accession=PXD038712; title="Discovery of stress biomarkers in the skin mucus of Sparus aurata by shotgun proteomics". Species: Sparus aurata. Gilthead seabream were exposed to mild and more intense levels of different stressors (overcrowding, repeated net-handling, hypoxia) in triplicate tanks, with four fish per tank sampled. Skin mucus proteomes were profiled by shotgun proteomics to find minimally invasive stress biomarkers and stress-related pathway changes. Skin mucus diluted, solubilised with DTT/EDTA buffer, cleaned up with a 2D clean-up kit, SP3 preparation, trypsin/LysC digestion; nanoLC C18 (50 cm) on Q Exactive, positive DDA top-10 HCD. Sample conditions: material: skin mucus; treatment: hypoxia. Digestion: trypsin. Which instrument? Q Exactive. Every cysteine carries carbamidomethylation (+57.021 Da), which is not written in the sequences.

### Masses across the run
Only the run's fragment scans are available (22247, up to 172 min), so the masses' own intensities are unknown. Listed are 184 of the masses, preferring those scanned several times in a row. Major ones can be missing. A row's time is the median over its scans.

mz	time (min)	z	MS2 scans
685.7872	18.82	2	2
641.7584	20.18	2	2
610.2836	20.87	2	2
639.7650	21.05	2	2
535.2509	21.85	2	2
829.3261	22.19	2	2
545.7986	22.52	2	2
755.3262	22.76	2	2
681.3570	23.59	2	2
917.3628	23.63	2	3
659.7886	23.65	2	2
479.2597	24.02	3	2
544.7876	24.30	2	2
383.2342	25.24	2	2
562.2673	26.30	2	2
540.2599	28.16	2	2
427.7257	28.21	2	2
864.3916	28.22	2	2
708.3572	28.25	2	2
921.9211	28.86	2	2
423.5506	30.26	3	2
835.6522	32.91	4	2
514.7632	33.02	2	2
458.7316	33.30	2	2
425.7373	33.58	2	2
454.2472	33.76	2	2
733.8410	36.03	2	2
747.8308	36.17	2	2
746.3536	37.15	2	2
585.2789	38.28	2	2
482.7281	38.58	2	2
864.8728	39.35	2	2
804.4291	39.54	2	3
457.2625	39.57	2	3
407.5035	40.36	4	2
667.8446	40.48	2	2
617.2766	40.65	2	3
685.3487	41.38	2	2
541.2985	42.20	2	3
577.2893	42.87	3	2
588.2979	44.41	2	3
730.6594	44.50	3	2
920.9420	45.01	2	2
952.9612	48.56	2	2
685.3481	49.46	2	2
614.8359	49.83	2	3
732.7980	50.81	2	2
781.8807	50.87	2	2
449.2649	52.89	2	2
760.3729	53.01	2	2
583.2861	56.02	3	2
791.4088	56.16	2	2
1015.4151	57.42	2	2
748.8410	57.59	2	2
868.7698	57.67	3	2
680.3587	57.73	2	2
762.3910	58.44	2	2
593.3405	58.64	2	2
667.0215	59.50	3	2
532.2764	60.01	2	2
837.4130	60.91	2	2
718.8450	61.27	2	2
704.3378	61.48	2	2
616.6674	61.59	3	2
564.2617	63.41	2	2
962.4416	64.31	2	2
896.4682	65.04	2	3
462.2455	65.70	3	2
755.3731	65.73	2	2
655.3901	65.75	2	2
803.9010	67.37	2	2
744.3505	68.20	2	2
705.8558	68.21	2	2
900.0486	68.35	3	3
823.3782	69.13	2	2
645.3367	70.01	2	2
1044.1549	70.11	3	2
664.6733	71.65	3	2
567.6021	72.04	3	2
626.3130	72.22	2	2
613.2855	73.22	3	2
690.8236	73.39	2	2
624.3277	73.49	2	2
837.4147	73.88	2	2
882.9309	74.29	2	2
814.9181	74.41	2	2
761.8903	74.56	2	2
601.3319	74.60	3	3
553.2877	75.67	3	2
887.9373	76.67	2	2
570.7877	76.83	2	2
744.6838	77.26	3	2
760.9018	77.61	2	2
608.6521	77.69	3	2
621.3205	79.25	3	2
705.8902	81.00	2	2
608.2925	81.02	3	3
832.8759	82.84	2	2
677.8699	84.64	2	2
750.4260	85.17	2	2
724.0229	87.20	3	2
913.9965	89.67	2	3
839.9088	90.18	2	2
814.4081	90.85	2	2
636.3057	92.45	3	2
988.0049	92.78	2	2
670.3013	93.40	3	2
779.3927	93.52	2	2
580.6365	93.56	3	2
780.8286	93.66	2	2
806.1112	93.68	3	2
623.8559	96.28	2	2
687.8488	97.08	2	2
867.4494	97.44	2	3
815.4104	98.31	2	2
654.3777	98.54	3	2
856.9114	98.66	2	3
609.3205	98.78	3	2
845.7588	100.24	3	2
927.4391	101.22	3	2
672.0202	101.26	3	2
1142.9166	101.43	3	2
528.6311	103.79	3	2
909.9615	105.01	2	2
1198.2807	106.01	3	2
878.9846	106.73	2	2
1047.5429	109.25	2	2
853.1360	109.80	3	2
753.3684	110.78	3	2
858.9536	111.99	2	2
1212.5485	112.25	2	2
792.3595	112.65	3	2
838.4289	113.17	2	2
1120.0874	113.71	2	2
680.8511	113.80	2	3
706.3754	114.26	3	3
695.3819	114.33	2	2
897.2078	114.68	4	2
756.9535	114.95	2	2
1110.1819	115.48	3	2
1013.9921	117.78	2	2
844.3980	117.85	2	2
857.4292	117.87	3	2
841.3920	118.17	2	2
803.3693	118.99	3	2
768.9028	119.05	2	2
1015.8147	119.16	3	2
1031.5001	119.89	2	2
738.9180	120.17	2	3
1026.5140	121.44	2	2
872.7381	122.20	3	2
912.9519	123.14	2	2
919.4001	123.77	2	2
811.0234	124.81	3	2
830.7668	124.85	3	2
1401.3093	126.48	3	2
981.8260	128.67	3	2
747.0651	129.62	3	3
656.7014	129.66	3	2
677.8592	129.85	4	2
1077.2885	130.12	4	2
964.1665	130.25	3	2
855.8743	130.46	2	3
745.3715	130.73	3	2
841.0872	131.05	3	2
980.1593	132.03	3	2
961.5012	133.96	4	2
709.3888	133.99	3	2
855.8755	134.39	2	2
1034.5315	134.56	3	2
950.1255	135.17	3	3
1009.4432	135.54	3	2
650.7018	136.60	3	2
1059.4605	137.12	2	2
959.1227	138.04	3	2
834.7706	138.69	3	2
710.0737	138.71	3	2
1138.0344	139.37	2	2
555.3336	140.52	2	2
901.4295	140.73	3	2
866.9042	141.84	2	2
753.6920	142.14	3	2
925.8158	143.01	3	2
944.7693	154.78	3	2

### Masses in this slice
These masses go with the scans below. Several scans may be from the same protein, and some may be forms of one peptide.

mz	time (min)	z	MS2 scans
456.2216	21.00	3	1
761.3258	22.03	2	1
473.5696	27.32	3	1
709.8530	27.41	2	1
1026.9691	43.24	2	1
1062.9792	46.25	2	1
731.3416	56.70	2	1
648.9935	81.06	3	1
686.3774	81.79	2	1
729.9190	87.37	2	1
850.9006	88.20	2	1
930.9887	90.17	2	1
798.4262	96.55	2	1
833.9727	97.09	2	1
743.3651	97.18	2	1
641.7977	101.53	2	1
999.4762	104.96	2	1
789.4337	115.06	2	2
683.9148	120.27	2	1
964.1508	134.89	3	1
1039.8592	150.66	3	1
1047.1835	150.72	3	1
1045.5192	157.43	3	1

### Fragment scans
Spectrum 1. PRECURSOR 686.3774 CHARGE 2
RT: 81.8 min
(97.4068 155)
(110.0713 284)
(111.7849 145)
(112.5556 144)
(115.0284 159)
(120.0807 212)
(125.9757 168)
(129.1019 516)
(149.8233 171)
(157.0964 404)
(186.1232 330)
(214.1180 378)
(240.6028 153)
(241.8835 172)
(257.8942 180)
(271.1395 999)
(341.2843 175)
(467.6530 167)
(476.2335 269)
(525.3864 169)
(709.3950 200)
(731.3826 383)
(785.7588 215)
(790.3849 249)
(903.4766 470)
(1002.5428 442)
Rank 1: GVNVVLNSLAEEK [very high]
Source protein: Fatty acid synthase (FASN, A0A671VHI1)
Peak labels: a2 at 129.1019 | b2 at 157.0964 | internal VN-CO at 186.1232 | internal VN at 214.1180 | b3 at 271.1395 | y4 at 476.2335 | y7 at 790.3849 | y8 at 903.4766 | y9 at 1002.5428

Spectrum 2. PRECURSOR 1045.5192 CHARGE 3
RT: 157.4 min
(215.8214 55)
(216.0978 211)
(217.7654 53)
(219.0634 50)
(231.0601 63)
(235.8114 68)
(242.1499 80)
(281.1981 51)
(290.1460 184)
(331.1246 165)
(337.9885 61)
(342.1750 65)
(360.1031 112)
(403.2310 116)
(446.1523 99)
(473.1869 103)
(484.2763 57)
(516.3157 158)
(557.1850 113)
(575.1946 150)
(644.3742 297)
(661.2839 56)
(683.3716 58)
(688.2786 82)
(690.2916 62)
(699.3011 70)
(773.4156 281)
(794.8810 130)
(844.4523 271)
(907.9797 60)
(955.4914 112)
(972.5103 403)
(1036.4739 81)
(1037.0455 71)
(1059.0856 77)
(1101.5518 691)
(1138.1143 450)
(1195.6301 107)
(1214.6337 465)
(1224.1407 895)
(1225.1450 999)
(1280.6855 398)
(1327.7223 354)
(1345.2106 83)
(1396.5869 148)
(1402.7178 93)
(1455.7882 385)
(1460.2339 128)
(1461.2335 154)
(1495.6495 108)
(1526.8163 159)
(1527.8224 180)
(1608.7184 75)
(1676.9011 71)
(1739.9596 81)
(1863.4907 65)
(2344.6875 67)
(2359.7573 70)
Rank 1: unassigned

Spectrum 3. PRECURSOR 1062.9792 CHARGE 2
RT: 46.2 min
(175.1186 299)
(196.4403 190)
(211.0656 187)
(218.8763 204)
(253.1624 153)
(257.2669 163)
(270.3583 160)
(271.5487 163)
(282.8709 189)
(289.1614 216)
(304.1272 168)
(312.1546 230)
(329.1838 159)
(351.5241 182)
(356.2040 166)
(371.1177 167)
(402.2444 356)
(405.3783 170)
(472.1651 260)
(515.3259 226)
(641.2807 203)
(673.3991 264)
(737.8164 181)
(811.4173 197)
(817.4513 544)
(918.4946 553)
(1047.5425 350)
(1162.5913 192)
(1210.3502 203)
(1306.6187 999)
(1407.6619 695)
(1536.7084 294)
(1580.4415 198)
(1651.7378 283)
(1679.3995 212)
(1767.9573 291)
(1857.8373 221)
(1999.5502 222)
Rank 1: VTEGSDETGSDETGSGTLLNR [very high]
Source protein: a variant or close relative of NACHT domain-containing protein (A0A671XAQ4)
Peak labels: y1 at 175.1186 | y2 at 289.1614 | b3-H2O at 312.1546 | y3 at 402.2444 | y4 at 515.3259 | y6 at 673.3991 | y8 at 817.4513 | y9 at 918.4946 | y10 at 1047.5425 | y13 at 1306.6187 | y14 at 1407.6619 | y15 at 1536.7084 | y16 at 1651.7378

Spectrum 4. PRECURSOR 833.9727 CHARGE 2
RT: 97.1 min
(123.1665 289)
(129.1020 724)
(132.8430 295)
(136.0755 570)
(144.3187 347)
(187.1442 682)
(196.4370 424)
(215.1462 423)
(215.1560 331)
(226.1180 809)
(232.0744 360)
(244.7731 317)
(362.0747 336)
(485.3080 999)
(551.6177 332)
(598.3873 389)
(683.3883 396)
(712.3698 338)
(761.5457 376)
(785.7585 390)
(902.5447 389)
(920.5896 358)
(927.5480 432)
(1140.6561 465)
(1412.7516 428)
Rank 1: TLSPQNVEVTLPQIK [high]
Source protein: Serpin peptidase inhibitor, clade G (C1 inhibitor), member 1 (serping1, A0A671X2S7)
Peak labels: y1-H2O at 129.1020 | a2 at 187.1442 | y4 at 485.3080 | y5 at 598.3873 | y12^2 at 683.3883 | y8 at 927.5480 | y10 at 1140.6561

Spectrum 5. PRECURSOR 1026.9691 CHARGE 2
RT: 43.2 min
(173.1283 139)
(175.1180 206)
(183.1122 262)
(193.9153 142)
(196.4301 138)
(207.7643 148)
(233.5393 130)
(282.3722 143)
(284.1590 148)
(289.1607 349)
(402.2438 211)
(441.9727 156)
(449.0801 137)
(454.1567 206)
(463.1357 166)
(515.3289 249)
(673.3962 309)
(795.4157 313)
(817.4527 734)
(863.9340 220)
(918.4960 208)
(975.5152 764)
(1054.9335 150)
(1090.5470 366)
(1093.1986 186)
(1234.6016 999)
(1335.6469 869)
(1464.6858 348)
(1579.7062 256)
Rank 1: VTEGSDGTGSDETGSGTLLNR [high]
Source protein: a variant or close relative of NACHT domain-containing protein (A0A671XAQ4)
Peak labels: a2 at 173.1283 | y1 at 175.1180 | b2-H2O at 183.1122 | y2 at 289.1607 | y3 at 402.2438 | y4 at 515.3289 | y6 at 673.3962 | y8 at 817.4527 | y9 at 918.4960 | y15 at 1464.6858 | y16 at 1579.7062

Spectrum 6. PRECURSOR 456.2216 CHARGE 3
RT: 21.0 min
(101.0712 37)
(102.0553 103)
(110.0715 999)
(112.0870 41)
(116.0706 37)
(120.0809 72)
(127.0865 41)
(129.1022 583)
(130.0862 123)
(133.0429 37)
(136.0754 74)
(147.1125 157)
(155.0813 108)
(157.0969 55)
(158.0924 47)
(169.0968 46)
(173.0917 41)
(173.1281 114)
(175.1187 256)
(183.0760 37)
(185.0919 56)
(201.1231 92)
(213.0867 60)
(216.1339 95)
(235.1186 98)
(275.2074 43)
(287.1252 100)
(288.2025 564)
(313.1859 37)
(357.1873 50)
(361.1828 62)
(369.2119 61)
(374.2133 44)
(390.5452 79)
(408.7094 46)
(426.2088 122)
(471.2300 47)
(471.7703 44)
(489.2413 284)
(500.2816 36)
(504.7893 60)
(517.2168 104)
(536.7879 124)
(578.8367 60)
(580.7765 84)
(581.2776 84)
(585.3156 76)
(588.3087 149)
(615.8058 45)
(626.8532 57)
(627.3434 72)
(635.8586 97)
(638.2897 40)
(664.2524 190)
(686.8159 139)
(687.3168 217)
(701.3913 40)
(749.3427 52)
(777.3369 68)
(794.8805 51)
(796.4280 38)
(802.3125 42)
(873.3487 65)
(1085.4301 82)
Rank 1: TTSNEMLSLENK [moderate]
Source protein: Nucleolar protein 7 (A0A671X1L9), if the peptide is right
Peak labels: immonium E at 102.0553 | y1-H2O at 129.1022 | y1-NH3 at 130.0862 | y1 at 147.1125 | b2-H2O at 185.0919 | b6 at 664.2524 | b7 at 777.3369

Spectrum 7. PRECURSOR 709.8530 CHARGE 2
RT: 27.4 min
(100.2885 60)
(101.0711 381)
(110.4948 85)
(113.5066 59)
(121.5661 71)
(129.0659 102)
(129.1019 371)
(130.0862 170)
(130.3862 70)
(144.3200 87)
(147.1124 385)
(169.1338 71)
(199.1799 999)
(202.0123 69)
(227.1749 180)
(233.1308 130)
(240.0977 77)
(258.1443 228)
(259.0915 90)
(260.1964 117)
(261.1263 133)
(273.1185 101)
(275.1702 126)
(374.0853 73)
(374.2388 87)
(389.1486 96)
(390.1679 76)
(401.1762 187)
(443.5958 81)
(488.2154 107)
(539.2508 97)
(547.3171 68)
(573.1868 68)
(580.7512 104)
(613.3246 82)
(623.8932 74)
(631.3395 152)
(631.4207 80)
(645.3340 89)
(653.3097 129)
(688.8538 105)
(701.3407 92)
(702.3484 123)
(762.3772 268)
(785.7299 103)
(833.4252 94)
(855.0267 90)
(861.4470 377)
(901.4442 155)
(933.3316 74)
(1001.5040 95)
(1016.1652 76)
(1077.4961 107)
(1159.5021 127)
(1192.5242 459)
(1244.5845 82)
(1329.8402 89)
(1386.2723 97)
Rank 1: LIDDECREQLK [very high]
Source protein: 5'-nucleotidase (NT5C3B, A0A671XPD1)
Peak labels: immonium Q at 101.0711 | y1-H2O at 129.1019 | y1-NH3 at 130.0862 | y1 at 147.1124 | a2 at 199.1799 | b2 at 227.1749 | y2 at 260.1964 | y8^2 at 539.2508 | y10^2 at 653.3097 | p-NH3^2 at 701.3407 | y6 at 833.4252 | y8 at 1077.4961 | b9 at 1159.5021 | y9 at 1192.5242

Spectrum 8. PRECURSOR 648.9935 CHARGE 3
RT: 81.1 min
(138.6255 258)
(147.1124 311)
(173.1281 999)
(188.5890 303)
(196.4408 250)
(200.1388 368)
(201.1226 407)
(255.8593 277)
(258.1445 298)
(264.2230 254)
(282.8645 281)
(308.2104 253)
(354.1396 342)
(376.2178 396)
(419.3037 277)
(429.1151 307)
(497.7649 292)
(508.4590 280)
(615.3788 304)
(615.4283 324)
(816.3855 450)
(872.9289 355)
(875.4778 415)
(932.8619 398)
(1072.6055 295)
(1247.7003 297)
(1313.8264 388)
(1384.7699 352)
Rank 1: LSLDFNNHEVVSDVTQK [high]
Source protein: NACHT domain-containing protein (A0A671XAQ4)
Peak labels: y1 at 147.1124 | a2 at 173.1281 | b2 at 201.1226 | y2-NH3 at 258.1445 | y3 at 376.2178 | y14^2 at 816.3855 | y15^2 at 872.9289 | y8 at 875.4778

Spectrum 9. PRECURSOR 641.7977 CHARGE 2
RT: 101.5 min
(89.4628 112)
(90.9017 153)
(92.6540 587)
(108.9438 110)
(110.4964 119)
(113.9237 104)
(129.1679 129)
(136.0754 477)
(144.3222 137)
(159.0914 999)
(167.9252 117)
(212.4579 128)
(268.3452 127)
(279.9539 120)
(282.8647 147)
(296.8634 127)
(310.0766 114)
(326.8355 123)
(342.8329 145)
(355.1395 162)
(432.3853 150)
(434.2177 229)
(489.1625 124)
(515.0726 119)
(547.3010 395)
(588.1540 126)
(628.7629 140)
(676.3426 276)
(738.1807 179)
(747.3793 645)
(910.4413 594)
Rank 1: EGWYAELGAMR [very high]
Source protein: Amine oxidase (LOC115589981, A0A671U7Z9)
Peak labels: immonium Y at 136.0754 | immonium W at 159.0914 | b3-H2O at 355.1395 | y4 at 434.2177 | y5 at 547.3010 | y6 at 676.3426 | y7 at 747.3793 | y8 at 910.4413

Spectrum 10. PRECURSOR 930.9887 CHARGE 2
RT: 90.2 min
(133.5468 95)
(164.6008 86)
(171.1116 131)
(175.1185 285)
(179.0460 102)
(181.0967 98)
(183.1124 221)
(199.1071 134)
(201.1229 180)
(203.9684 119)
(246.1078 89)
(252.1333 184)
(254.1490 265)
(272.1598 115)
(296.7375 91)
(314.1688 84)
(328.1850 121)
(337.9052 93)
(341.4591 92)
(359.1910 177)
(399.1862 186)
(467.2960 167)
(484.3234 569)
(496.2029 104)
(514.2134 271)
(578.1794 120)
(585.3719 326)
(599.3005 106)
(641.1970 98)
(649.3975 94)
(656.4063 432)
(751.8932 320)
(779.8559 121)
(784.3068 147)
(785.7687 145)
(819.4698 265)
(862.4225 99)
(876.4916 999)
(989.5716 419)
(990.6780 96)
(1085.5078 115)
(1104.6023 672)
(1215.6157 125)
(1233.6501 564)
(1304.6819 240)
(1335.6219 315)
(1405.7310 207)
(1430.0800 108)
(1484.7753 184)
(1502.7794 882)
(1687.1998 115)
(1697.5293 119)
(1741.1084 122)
Rank 1: LSASPTAEDLGYATPIVR [very high]
Source protein: Alpha-2-macroglobulin bait region domain-containing protein (LOC115568978, A0A671UBV1)
Peak labels: internal LG at 171.1116 | y1 at 175.1185 | internal PT-H2O at 181.0967 | b2-H2O at 183.1124 | internal PT at 199.1071 | b2 at 201.1229 | internal SAS at 246.1078 | b3-H2O at 254.1490 | b3 at 272.1598 | b4 at 359.1910 | internal PTAE at 399.1862 | y4-NH3 at 467.2960 | y4 at 484.3234 | internal PTAED at 514.2134 | y5 at 585.3719 | y6 at 656.4063 | y14^2 at 751.8932 | y7 at 819.4698 | y8 at 876.4916 | y9 at 989.5716 | y10 at 1104.6023 | y11 at 1233.6501 | y12 at 1304.6819 | y13 at 1405.7310 | y14-H2O at 1484.7753 | y14 at 1502.7794

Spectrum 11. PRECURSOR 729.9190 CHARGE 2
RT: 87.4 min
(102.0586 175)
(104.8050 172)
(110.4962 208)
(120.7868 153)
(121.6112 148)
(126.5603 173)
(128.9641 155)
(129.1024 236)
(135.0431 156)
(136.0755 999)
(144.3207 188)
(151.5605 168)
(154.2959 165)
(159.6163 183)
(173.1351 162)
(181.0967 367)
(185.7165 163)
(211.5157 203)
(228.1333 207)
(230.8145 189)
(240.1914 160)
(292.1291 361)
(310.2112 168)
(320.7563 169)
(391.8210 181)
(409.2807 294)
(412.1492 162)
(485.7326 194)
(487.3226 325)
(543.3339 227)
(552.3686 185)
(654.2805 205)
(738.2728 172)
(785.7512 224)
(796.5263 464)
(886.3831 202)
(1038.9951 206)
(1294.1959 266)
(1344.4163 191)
Rank 1: YQQSGVPLVVLAGK [low]
Source protein: Cytoplasmic aconitate hydratase (ACO1, A0A671UBX0), if the peptide is right
Peak labels: y1-H2O at 129.1024 | immonium Y at 136.0755 | b2 at 292.1291 | internal VPL at 310.2112 | internal VPLV at 409.2807 | y5 at 487.3226 | y8 at 796.5263

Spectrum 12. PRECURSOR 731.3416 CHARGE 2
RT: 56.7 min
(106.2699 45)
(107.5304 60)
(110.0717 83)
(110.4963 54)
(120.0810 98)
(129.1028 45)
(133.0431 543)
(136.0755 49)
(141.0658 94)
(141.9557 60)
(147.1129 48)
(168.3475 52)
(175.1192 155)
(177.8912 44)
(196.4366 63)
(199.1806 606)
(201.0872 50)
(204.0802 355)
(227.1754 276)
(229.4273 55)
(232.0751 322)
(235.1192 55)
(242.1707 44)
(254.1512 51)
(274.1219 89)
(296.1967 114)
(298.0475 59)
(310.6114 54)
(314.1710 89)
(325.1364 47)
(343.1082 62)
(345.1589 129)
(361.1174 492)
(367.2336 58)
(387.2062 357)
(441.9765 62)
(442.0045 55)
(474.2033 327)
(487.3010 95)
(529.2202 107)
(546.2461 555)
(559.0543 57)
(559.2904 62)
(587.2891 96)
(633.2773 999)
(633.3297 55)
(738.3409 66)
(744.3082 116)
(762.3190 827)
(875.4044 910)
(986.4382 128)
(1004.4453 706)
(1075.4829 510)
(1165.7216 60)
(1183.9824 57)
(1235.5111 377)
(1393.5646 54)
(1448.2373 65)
Rank 1: LLCAELESPNCR [very high]
Source protein: a variant or close relative of NACHT domain-containing protein (A0A671XAQ4)
Peak labels: immonium C(cam) at 133.0431 | y1 at 175.1192 | a2 at 199.1806 | internal AE at 201.0872 | internal CA-CO at 204.0802 | b2 at 227.1754 | internal CA at 232.0751 | internal LC at 274.1219 | internal AEL at 314.1710 | internal CAE-H2O at 343.1082 | internal LCA at 345.1589 | internal CAE at 361.1174 | b3 at 387.2062 | internal LCAE at 474.2033 | y4-NH3 at 529.2202 | y4 at 546.2461 | a5 at 559.2904 | b5 at 587.2891 | y5 at 633.2773 | y6-H2O at 744.3082 | y6 at 762.3190 | y7 at 875.4044 | y8-H2O at 986.4382 | y8 at 1004.4453 | y9 at 1075.4829 | y10 at 1235.5111

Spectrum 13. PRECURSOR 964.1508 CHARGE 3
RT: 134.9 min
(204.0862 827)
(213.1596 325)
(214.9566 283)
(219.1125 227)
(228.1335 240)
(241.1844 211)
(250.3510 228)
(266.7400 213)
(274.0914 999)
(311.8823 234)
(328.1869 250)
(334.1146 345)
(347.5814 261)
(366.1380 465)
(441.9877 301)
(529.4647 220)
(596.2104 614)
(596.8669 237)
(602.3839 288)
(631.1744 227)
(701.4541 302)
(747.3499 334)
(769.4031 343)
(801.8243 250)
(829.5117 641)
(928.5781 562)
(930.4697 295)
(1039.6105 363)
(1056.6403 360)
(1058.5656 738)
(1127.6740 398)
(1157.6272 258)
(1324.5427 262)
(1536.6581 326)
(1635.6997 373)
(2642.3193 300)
Rank 1: VLDCLQPHMDDPDVQAQVQVLSAALK [high]
Source protein: Uncharacterized protein (ppp4r1l, A0A671U3J2)
Peak labels: b2 at 213.1596 | b3 at 328.1869 | internal PHMDD at 596.2104 | y6 at 602.3839 | y7 at 701.4541 | y8 at 829.5117 | y9 at 928.5781 | y10-NH3 at 1039.6105 | y10 at 1056.6403 | y11 at 1127.6740 | b13 at 1536.6581 | b14 at 1635.6997

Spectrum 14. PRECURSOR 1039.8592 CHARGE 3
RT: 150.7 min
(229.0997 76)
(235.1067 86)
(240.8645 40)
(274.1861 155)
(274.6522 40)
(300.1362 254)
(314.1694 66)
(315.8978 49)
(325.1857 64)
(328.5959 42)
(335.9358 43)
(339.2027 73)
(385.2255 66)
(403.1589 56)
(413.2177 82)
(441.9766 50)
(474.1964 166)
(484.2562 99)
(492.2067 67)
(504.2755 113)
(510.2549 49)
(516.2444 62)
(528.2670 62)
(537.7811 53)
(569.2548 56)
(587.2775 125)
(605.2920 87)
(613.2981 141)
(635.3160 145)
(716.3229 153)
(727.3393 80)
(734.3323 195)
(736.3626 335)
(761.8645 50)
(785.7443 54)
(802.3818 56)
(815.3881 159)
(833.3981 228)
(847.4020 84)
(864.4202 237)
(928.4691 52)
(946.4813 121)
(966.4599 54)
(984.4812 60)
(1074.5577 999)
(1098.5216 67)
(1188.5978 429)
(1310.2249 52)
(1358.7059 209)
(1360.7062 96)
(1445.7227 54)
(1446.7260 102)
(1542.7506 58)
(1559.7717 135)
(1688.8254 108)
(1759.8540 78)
Rank 1: SFADALEVIPMALAENSGLNPIQTMTEVR [very high]
Source protein: T-complex protein 1 subunit epsilon (CCT5, A0A671XH78)
Peak labels: internal PM at 229.0997 | b2 at 235.1067 | y2 at 274.1861 | internal PMA at 300.1362 | internal ALE at 314.1694 | internal LNP at 325.1857 | internal PIQ at 339.2027 | b4-H2O at 403.1589 | internal IPMA at 413.2177 | b5-H2O at 474.1964 | internal PMALA at 484.2562 | b5 at 492.2067 | y4 at 504.2755 | y9^2 at 537.7811 | b6-H2O at 587.2775 | b6 at 605.2920 | internal PMALAE at 613.2981 | y5 at 635.3160 | b7-H2O at 716.3229 | b7 at 734.3323 | y6 at 736.3626 | b8-H2O at 815.3881 | b8 at 833.3981 | y7-NH3 at 847.4020 | y7 at 864.4202 | b9-H2O at 928.4691 | b9 at 946.4813 | y9 at 1074.5577 | y10 at 1188.5978 | b13 at 1358.7059 | y13 at 1445.7227 | y14-NH3 at 1542.7506 | y14 at 1559.7717 | y15 at 1688.8254 | b17 at 1759.8540

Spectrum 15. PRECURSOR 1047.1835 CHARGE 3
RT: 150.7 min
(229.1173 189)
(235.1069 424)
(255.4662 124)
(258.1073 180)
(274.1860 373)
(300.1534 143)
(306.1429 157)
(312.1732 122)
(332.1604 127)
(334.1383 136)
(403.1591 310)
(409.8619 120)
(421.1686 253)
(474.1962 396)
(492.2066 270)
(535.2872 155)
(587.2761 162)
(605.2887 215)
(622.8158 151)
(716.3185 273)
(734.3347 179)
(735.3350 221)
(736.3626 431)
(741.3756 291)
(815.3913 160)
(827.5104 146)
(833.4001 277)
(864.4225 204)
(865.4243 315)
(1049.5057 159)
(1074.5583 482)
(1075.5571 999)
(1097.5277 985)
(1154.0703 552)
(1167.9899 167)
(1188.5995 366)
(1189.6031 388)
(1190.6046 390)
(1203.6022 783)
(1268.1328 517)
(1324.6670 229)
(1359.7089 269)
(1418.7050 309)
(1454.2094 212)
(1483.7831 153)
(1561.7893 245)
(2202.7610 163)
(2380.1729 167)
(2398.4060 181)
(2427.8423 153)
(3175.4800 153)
Rank 1: SFADALEVIPMALAENSGLNPIQTMTEVR and a sodium ion in place of a proton (+21.982 Da), position not fixed by the fragments [low]
Source protein: T-complex protein 1 subunit epsilon (CCT5, A0A671XH78), if the peptide is right
Peak labels: internal EV at 229.1173 | b2 at 235.1069 | internal ADA at 258.1073 | y2 at 274.1860 | internal DAL at 300.1534 | b3 at 306.1429 | internal FAD at 334.1383 | b4-H2O at 403.1591 | b4 at 421.1686 | b5-H2O at 474.1962 | b5 at 492.2066 | b6-H2O at 587.2761 | b6 at 605.2887 | b7-H2O at 716.3185 | b7 at 734.3347 | y6 at 736.3626 | b8-H2O at 815.3913 | b8 at 833.4001 | y7 at 864.4225 | y9 at 1074.5583 | y20^2 at 1097.5277 | y21^2 at 1154.0703 | y10 at 1188.5995 | y10 13C at 1189.6031 | y10 13C2 at 1190.6046 | y22^2 at 1203.6022 | y23^2 at 1268.1328 | y24^2 at 1324.6670

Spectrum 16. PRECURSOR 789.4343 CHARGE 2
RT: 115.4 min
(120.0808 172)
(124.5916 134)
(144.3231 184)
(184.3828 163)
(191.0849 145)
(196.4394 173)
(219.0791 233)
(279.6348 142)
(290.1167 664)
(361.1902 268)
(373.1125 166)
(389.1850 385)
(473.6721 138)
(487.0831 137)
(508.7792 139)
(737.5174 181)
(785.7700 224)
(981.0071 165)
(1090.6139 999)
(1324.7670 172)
Rank 1: SMAVVPPISLSTTFK [high]
Source protein: Cystathionine gamma-lyase (CTH, A0A671Z3I2)
Peak labels: immonium F at 120.0808 | a2 at 191.0849 | b2 at 219.0791 | b3 at 290.1167 | a4 at 361.1902 | b4 at 389.1850 | y10 at 1090.6139

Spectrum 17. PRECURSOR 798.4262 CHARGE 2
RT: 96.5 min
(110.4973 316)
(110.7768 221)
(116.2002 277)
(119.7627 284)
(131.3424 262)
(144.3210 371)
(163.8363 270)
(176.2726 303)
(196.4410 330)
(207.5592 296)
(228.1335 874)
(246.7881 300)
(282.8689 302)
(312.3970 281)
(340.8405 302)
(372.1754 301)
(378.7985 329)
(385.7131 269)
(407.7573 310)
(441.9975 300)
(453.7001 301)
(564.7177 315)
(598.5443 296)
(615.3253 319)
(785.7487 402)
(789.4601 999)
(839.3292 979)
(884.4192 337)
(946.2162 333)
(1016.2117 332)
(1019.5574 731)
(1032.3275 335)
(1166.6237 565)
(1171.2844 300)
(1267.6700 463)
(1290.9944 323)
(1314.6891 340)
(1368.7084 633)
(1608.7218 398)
Rank 1: VQTTFTEPLYAGLR [low]; or VQTTFTEPLYAGIR [low]
These differ only by I and L, which have the same mass.
Source protein: a variant or close relative of Tripartite motif-containing protein 16-like (LOC115581352, A0A671U8V9)
Peak labels for the leading candidate: b2 at 228.1335 | y7 at 789.4601 | y9 at 1019.5574 | y10 at 1166.6237 | y11 at 1267.6700 | y12 at 1368.7084

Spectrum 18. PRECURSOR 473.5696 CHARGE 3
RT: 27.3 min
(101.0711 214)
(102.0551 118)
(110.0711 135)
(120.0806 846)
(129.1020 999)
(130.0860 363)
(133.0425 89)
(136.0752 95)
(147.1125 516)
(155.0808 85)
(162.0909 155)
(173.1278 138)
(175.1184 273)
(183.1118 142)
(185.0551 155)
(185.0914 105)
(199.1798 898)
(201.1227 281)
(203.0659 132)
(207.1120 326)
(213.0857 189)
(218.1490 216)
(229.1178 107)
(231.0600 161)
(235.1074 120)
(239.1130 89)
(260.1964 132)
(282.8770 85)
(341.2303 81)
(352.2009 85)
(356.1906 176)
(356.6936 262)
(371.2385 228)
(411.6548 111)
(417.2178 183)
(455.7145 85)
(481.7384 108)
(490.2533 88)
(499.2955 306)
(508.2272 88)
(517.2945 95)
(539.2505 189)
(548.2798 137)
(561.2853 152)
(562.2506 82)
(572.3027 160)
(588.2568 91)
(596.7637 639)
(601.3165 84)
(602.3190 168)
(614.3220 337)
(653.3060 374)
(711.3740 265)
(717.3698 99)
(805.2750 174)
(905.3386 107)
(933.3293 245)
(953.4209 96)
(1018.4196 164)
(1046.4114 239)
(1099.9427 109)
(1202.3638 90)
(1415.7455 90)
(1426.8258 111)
Same neutral mass as scan 7, at another charge and at about the same time. Shared peaks include that scan's y1, y2, y8^2 and y10^2.
Rank 1: LIDDECREQLK [very high]
Source protein: 5'-nucleotidase (NT5C3B, A0A671XPD1)
Peak labels: immonium Q at 101.0711 | immonium E at 102.0551 | y1-H2O at 129.1020 | y1-NH3 at 130.0860 | immonium C(cam) at 133.0425 | y1 at 147.1125 | a2 at 199.1798 | y2 at 260.1964 | y6^2 at 417.2178 | y7^2 at 481.7384 | y4 at 517.2945 | y8^2 at 539.2505 | y9-NH3^2 at 588.2568 | y9^2 at 596.7637 | y10^2 at 653.3060

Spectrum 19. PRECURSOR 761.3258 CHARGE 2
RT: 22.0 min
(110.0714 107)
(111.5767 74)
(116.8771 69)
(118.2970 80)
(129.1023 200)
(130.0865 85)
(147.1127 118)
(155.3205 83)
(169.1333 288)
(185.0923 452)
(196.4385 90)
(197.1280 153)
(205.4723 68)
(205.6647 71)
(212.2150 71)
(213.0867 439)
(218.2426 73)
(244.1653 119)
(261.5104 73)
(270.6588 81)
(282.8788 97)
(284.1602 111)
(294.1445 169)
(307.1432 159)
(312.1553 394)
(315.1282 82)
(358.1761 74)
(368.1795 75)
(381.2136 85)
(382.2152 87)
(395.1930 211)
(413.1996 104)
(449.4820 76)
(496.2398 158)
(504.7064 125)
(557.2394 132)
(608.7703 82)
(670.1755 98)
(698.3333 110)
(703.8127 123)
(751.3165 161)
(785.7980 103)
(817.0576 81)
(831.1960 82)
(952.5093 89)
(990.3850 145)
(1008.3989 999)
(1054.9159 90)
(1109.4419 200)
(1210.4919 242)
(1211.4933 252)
Rank 1: DPVTTPCGHSYCK [very high]
Source protein: a variant or close relative of Tripartite motif-containing protein 16-like (LOC115581352, A0A671U8V9)
Peak labels: immonium H at 110.0714 | y1-H2O at 129.1023 | y1-NH3 at 130.0865 | y1 at 147.1127 | internal PV-CO at 169.1333 | a2 at 185.0923 | internal PV at 197.1280 | b2 at 213.0867 | a3 at 284.1602 | b3-H2O at 294.1445 | y2 at 307.1432 | b3 at 312.1553 | b4-H2O at 395.1930 | b4 at 413.1996 | b5-H2O at 496.2398 | y8^2 at 504.7064 | y4 at 557.2394 | y12^2 at 703.8127 | y6 at 751.3165 | y8-H2O at 990.3850 | y8 at 1008.3989 | y9 at 1109.4419 | y10 at 1210.4919 | y10 13C at 1211.4933

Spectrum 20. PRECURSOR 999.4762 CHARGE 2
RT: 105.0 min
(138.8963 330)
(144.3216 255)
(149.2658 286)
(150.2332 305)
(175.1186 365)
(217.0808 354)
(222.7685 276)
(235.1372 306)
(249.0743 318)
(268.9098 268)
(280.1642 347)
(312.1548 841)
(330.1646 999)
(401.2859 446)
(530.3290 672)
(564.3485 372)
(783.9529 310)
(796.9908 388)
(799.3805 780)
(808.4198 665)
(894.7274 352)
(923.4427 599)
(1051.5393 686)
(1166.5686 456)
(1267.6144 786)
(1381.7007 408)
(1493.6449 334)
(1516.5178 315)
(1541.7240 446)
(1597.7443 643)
Rank 1: DTLAGCLTDKDYDELLR [very high]
Source protein: Amine oxidase (LOC115589981, A0A671U7Z9)
Peak labels: y1 at 175.1186 | b2 at 217.0808 | b3-H2O at 312.1548 | b3 at 330.1646 | y3 at 401.2859 | y4 at 530.3290 | y13^2 at 799.3805 | y6 at 808.4198 | y7 at 923.4427 | y8 at 1051.5393 | y9 at 1166.5686 | y10 at 1267.6144 | y13 at 1597.7443

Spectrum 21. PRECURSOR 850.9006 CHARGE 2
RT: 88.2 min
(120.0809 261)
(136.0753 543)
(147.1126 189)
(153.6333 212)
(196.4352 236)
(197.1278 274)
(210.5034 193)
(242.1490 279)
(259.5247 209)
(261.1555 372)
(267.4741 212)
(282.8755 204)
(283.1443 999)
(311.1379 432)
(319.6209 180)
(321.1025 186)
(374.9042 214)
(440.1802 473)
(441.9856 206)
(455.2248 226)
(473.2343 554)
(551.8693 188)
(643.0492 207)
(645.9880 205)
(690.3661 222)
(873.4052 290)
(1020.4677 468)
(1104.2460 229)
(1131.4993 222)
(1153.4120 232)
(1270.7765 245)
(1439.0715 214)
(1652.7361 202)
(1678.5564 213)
Rank 1: YFEIQFSQGGAPDGGK [high]
Source protein: Osteoclast-stimulating factor 1 (myo1eb, A0A671UE07)
Peak labels: immonium F at 120.0809 | immonium Y at 136.0753 | y1 at 147.1126 | internal IQ at 242.1490 | y3 at 261.1555 | a2 at 283.1443 | b2 at 311.1379 | b3 at 440.1802 | y5-H2O at 455.2248 | y5 at 473.2343 | y10 at 873.4052 | y11 at 1020.4677 | y12-NH3 at 1131.4993

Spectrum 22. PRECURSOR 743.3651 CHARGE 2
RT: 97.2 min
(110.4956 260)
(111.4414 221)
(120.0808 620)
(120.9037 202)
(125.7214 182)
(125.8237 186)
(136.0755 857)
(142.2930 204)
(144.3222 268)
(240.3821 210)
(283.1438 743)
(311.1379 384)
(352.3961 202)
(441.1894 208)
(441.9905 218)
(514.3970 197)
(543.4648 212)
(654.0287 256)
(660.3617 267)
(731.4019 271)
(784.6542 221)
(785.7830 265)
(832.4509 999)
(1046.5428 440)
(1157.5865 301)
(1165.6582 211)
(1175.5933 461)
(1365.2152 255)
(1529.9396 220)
Rank 1: YFEDVTAAVSEVR [high]
Source protein: a variant or close relative of Tripartite motif-containing protein 16-like (LOC115581352, A0A671U8V9)
Peak labels: immonium F at 120.0808 | immonium Y at 136.0755 | a2 at 283.1438 | b2 at 311.1379 | y6 at 660.3617 | y7 at 731.4019 | y8 at 832.4509 | y10 at 1046.5428 | y11-H2O at 1157.5865 | y11 at 1175.5933

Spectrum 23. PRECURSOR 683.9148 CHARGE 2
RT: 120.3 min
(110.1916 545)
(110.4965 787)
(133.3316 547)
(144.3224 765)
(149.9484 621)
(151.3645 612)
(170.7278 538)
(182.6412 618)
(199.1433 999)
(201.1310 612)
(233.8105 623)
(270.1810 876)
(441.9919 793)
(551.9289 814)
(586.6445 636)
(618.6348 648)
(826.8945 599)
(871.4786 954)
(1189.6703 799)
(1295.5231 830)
Rank 1: VVALLNIQPMLR [high]
Source protein: Fatty acid synthase (FASN, A0A671VHI1)
Peak labels: b2 at 199.1433 | b3 at 270.1810 | y7 at 871.4786

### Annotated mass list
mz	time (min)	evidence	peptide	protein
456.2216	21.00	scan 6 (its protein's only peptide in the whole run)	TTSNEMLSLENK (uncertain)	Nucleolar protein 7 (A0A671X1L9), if the peptide is right (rests on one peptide)
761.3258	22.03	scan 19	DPVTTPCGHSYCK	a variant or close relative of Tripartite motif-containing protein 16-like (A0A671U8V9)
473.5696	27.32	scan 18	LIDDECREQLK	NT5C3B
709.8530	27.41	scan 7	LIDDECREQLK	NT5C3B
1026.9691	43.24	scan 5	VTEGSDGTGSDETGSGTLLNR	a variant or close relative of NACHT domain-containing protein (A0A671XAQ4)
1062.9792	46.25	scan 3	VTEGSDETGSDETGSGTLLNR	a variant or close relative of NACHT domain-containing protein (A0A671XAQ4)
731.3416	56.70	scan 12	LLCAELESPNCR	a variant or close relative of NACHT domain-containing protein (A0A671XAQ4)
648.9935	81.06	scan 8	LSLDFNNHEVVSDVTQK	NACHT domain-containing protein (A0A671XAQ4)
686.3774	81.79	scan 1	GVNVVLNSLAEEK	FASN
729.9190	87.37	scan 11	YQQSGVPLVVLAGK (uncertain)	ACO1, if the peptide is right
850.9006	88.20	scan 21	YFEIQFSQGGAPDGGK	myo1eb
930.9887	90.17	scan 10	LSASPTAEDLGYATPIVR	Alpha-2-macroglobulin bait region domain-containing protein (A0A671UBV1)
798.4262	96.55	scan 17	VQTTFTEPLYAGLR (I or L uncertain)	a variant or close relative of Tripartite motif-containing protein 16-like (A0A671U8V9)
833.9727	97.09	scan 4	TLSPQNVEVTLPQIK	serping1
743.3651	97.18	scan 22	YFEDVTAAVSEVR	a variant or close relative of Tripartite motif-containing protein 16-like (A0A671U8V9)
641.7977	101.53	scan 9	EGWYAELGAMR	Amine oxidase (A0A671U7Z9)
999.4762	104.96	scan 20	DTLAGCLTDKDYDELLR	Amine oxidase (A0A671U7Z9)
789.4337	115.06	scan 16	SMAVVPPISLSTTFK	CTH
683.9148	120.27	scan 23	VVALLNIQPMLR	FASN
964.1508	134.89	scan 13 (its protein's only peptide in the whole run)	VLDCLQPHMDDPDVQAQVQVLSAALK	ppp4r1l (rests on one peptide)
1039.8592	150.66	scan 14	SFADALEVIPMALAENSGLNPIQTMTEVR	CCT5
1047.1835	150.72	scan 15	SFADALEVIPMALAENSGLNPIQTMTEVR + a sodium ion in place of a proton (+21.982 Da) (site open) (only a guess)	CCT5, if the peptide is right
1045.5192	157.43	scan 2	no label	-

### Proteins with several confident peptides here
- Scans 1 and 23: 2 peptides of Fatty acid synthase (FASN, A0A671VHI1). These scans cover residues 1264-1275 and 1749-1761 of its 2513 residues.
- Scans 3, 5, 8 and 12: 4 peptides of NACHT domain-containing protein (A0A671XAQ4) or of its close relatives.
- Scans 9 and 20: 2 peptides of Amine oxidase (LOC115589981, A0A671U7Z9). These scans cover residues 46-62 and 121-131 of its 542 residues.
- Scans 17, 19 and 22: 3 peptides of Tripartite motif-containing protein 16-like (LOC115581352, A0A671U8V9) or of its close relatives.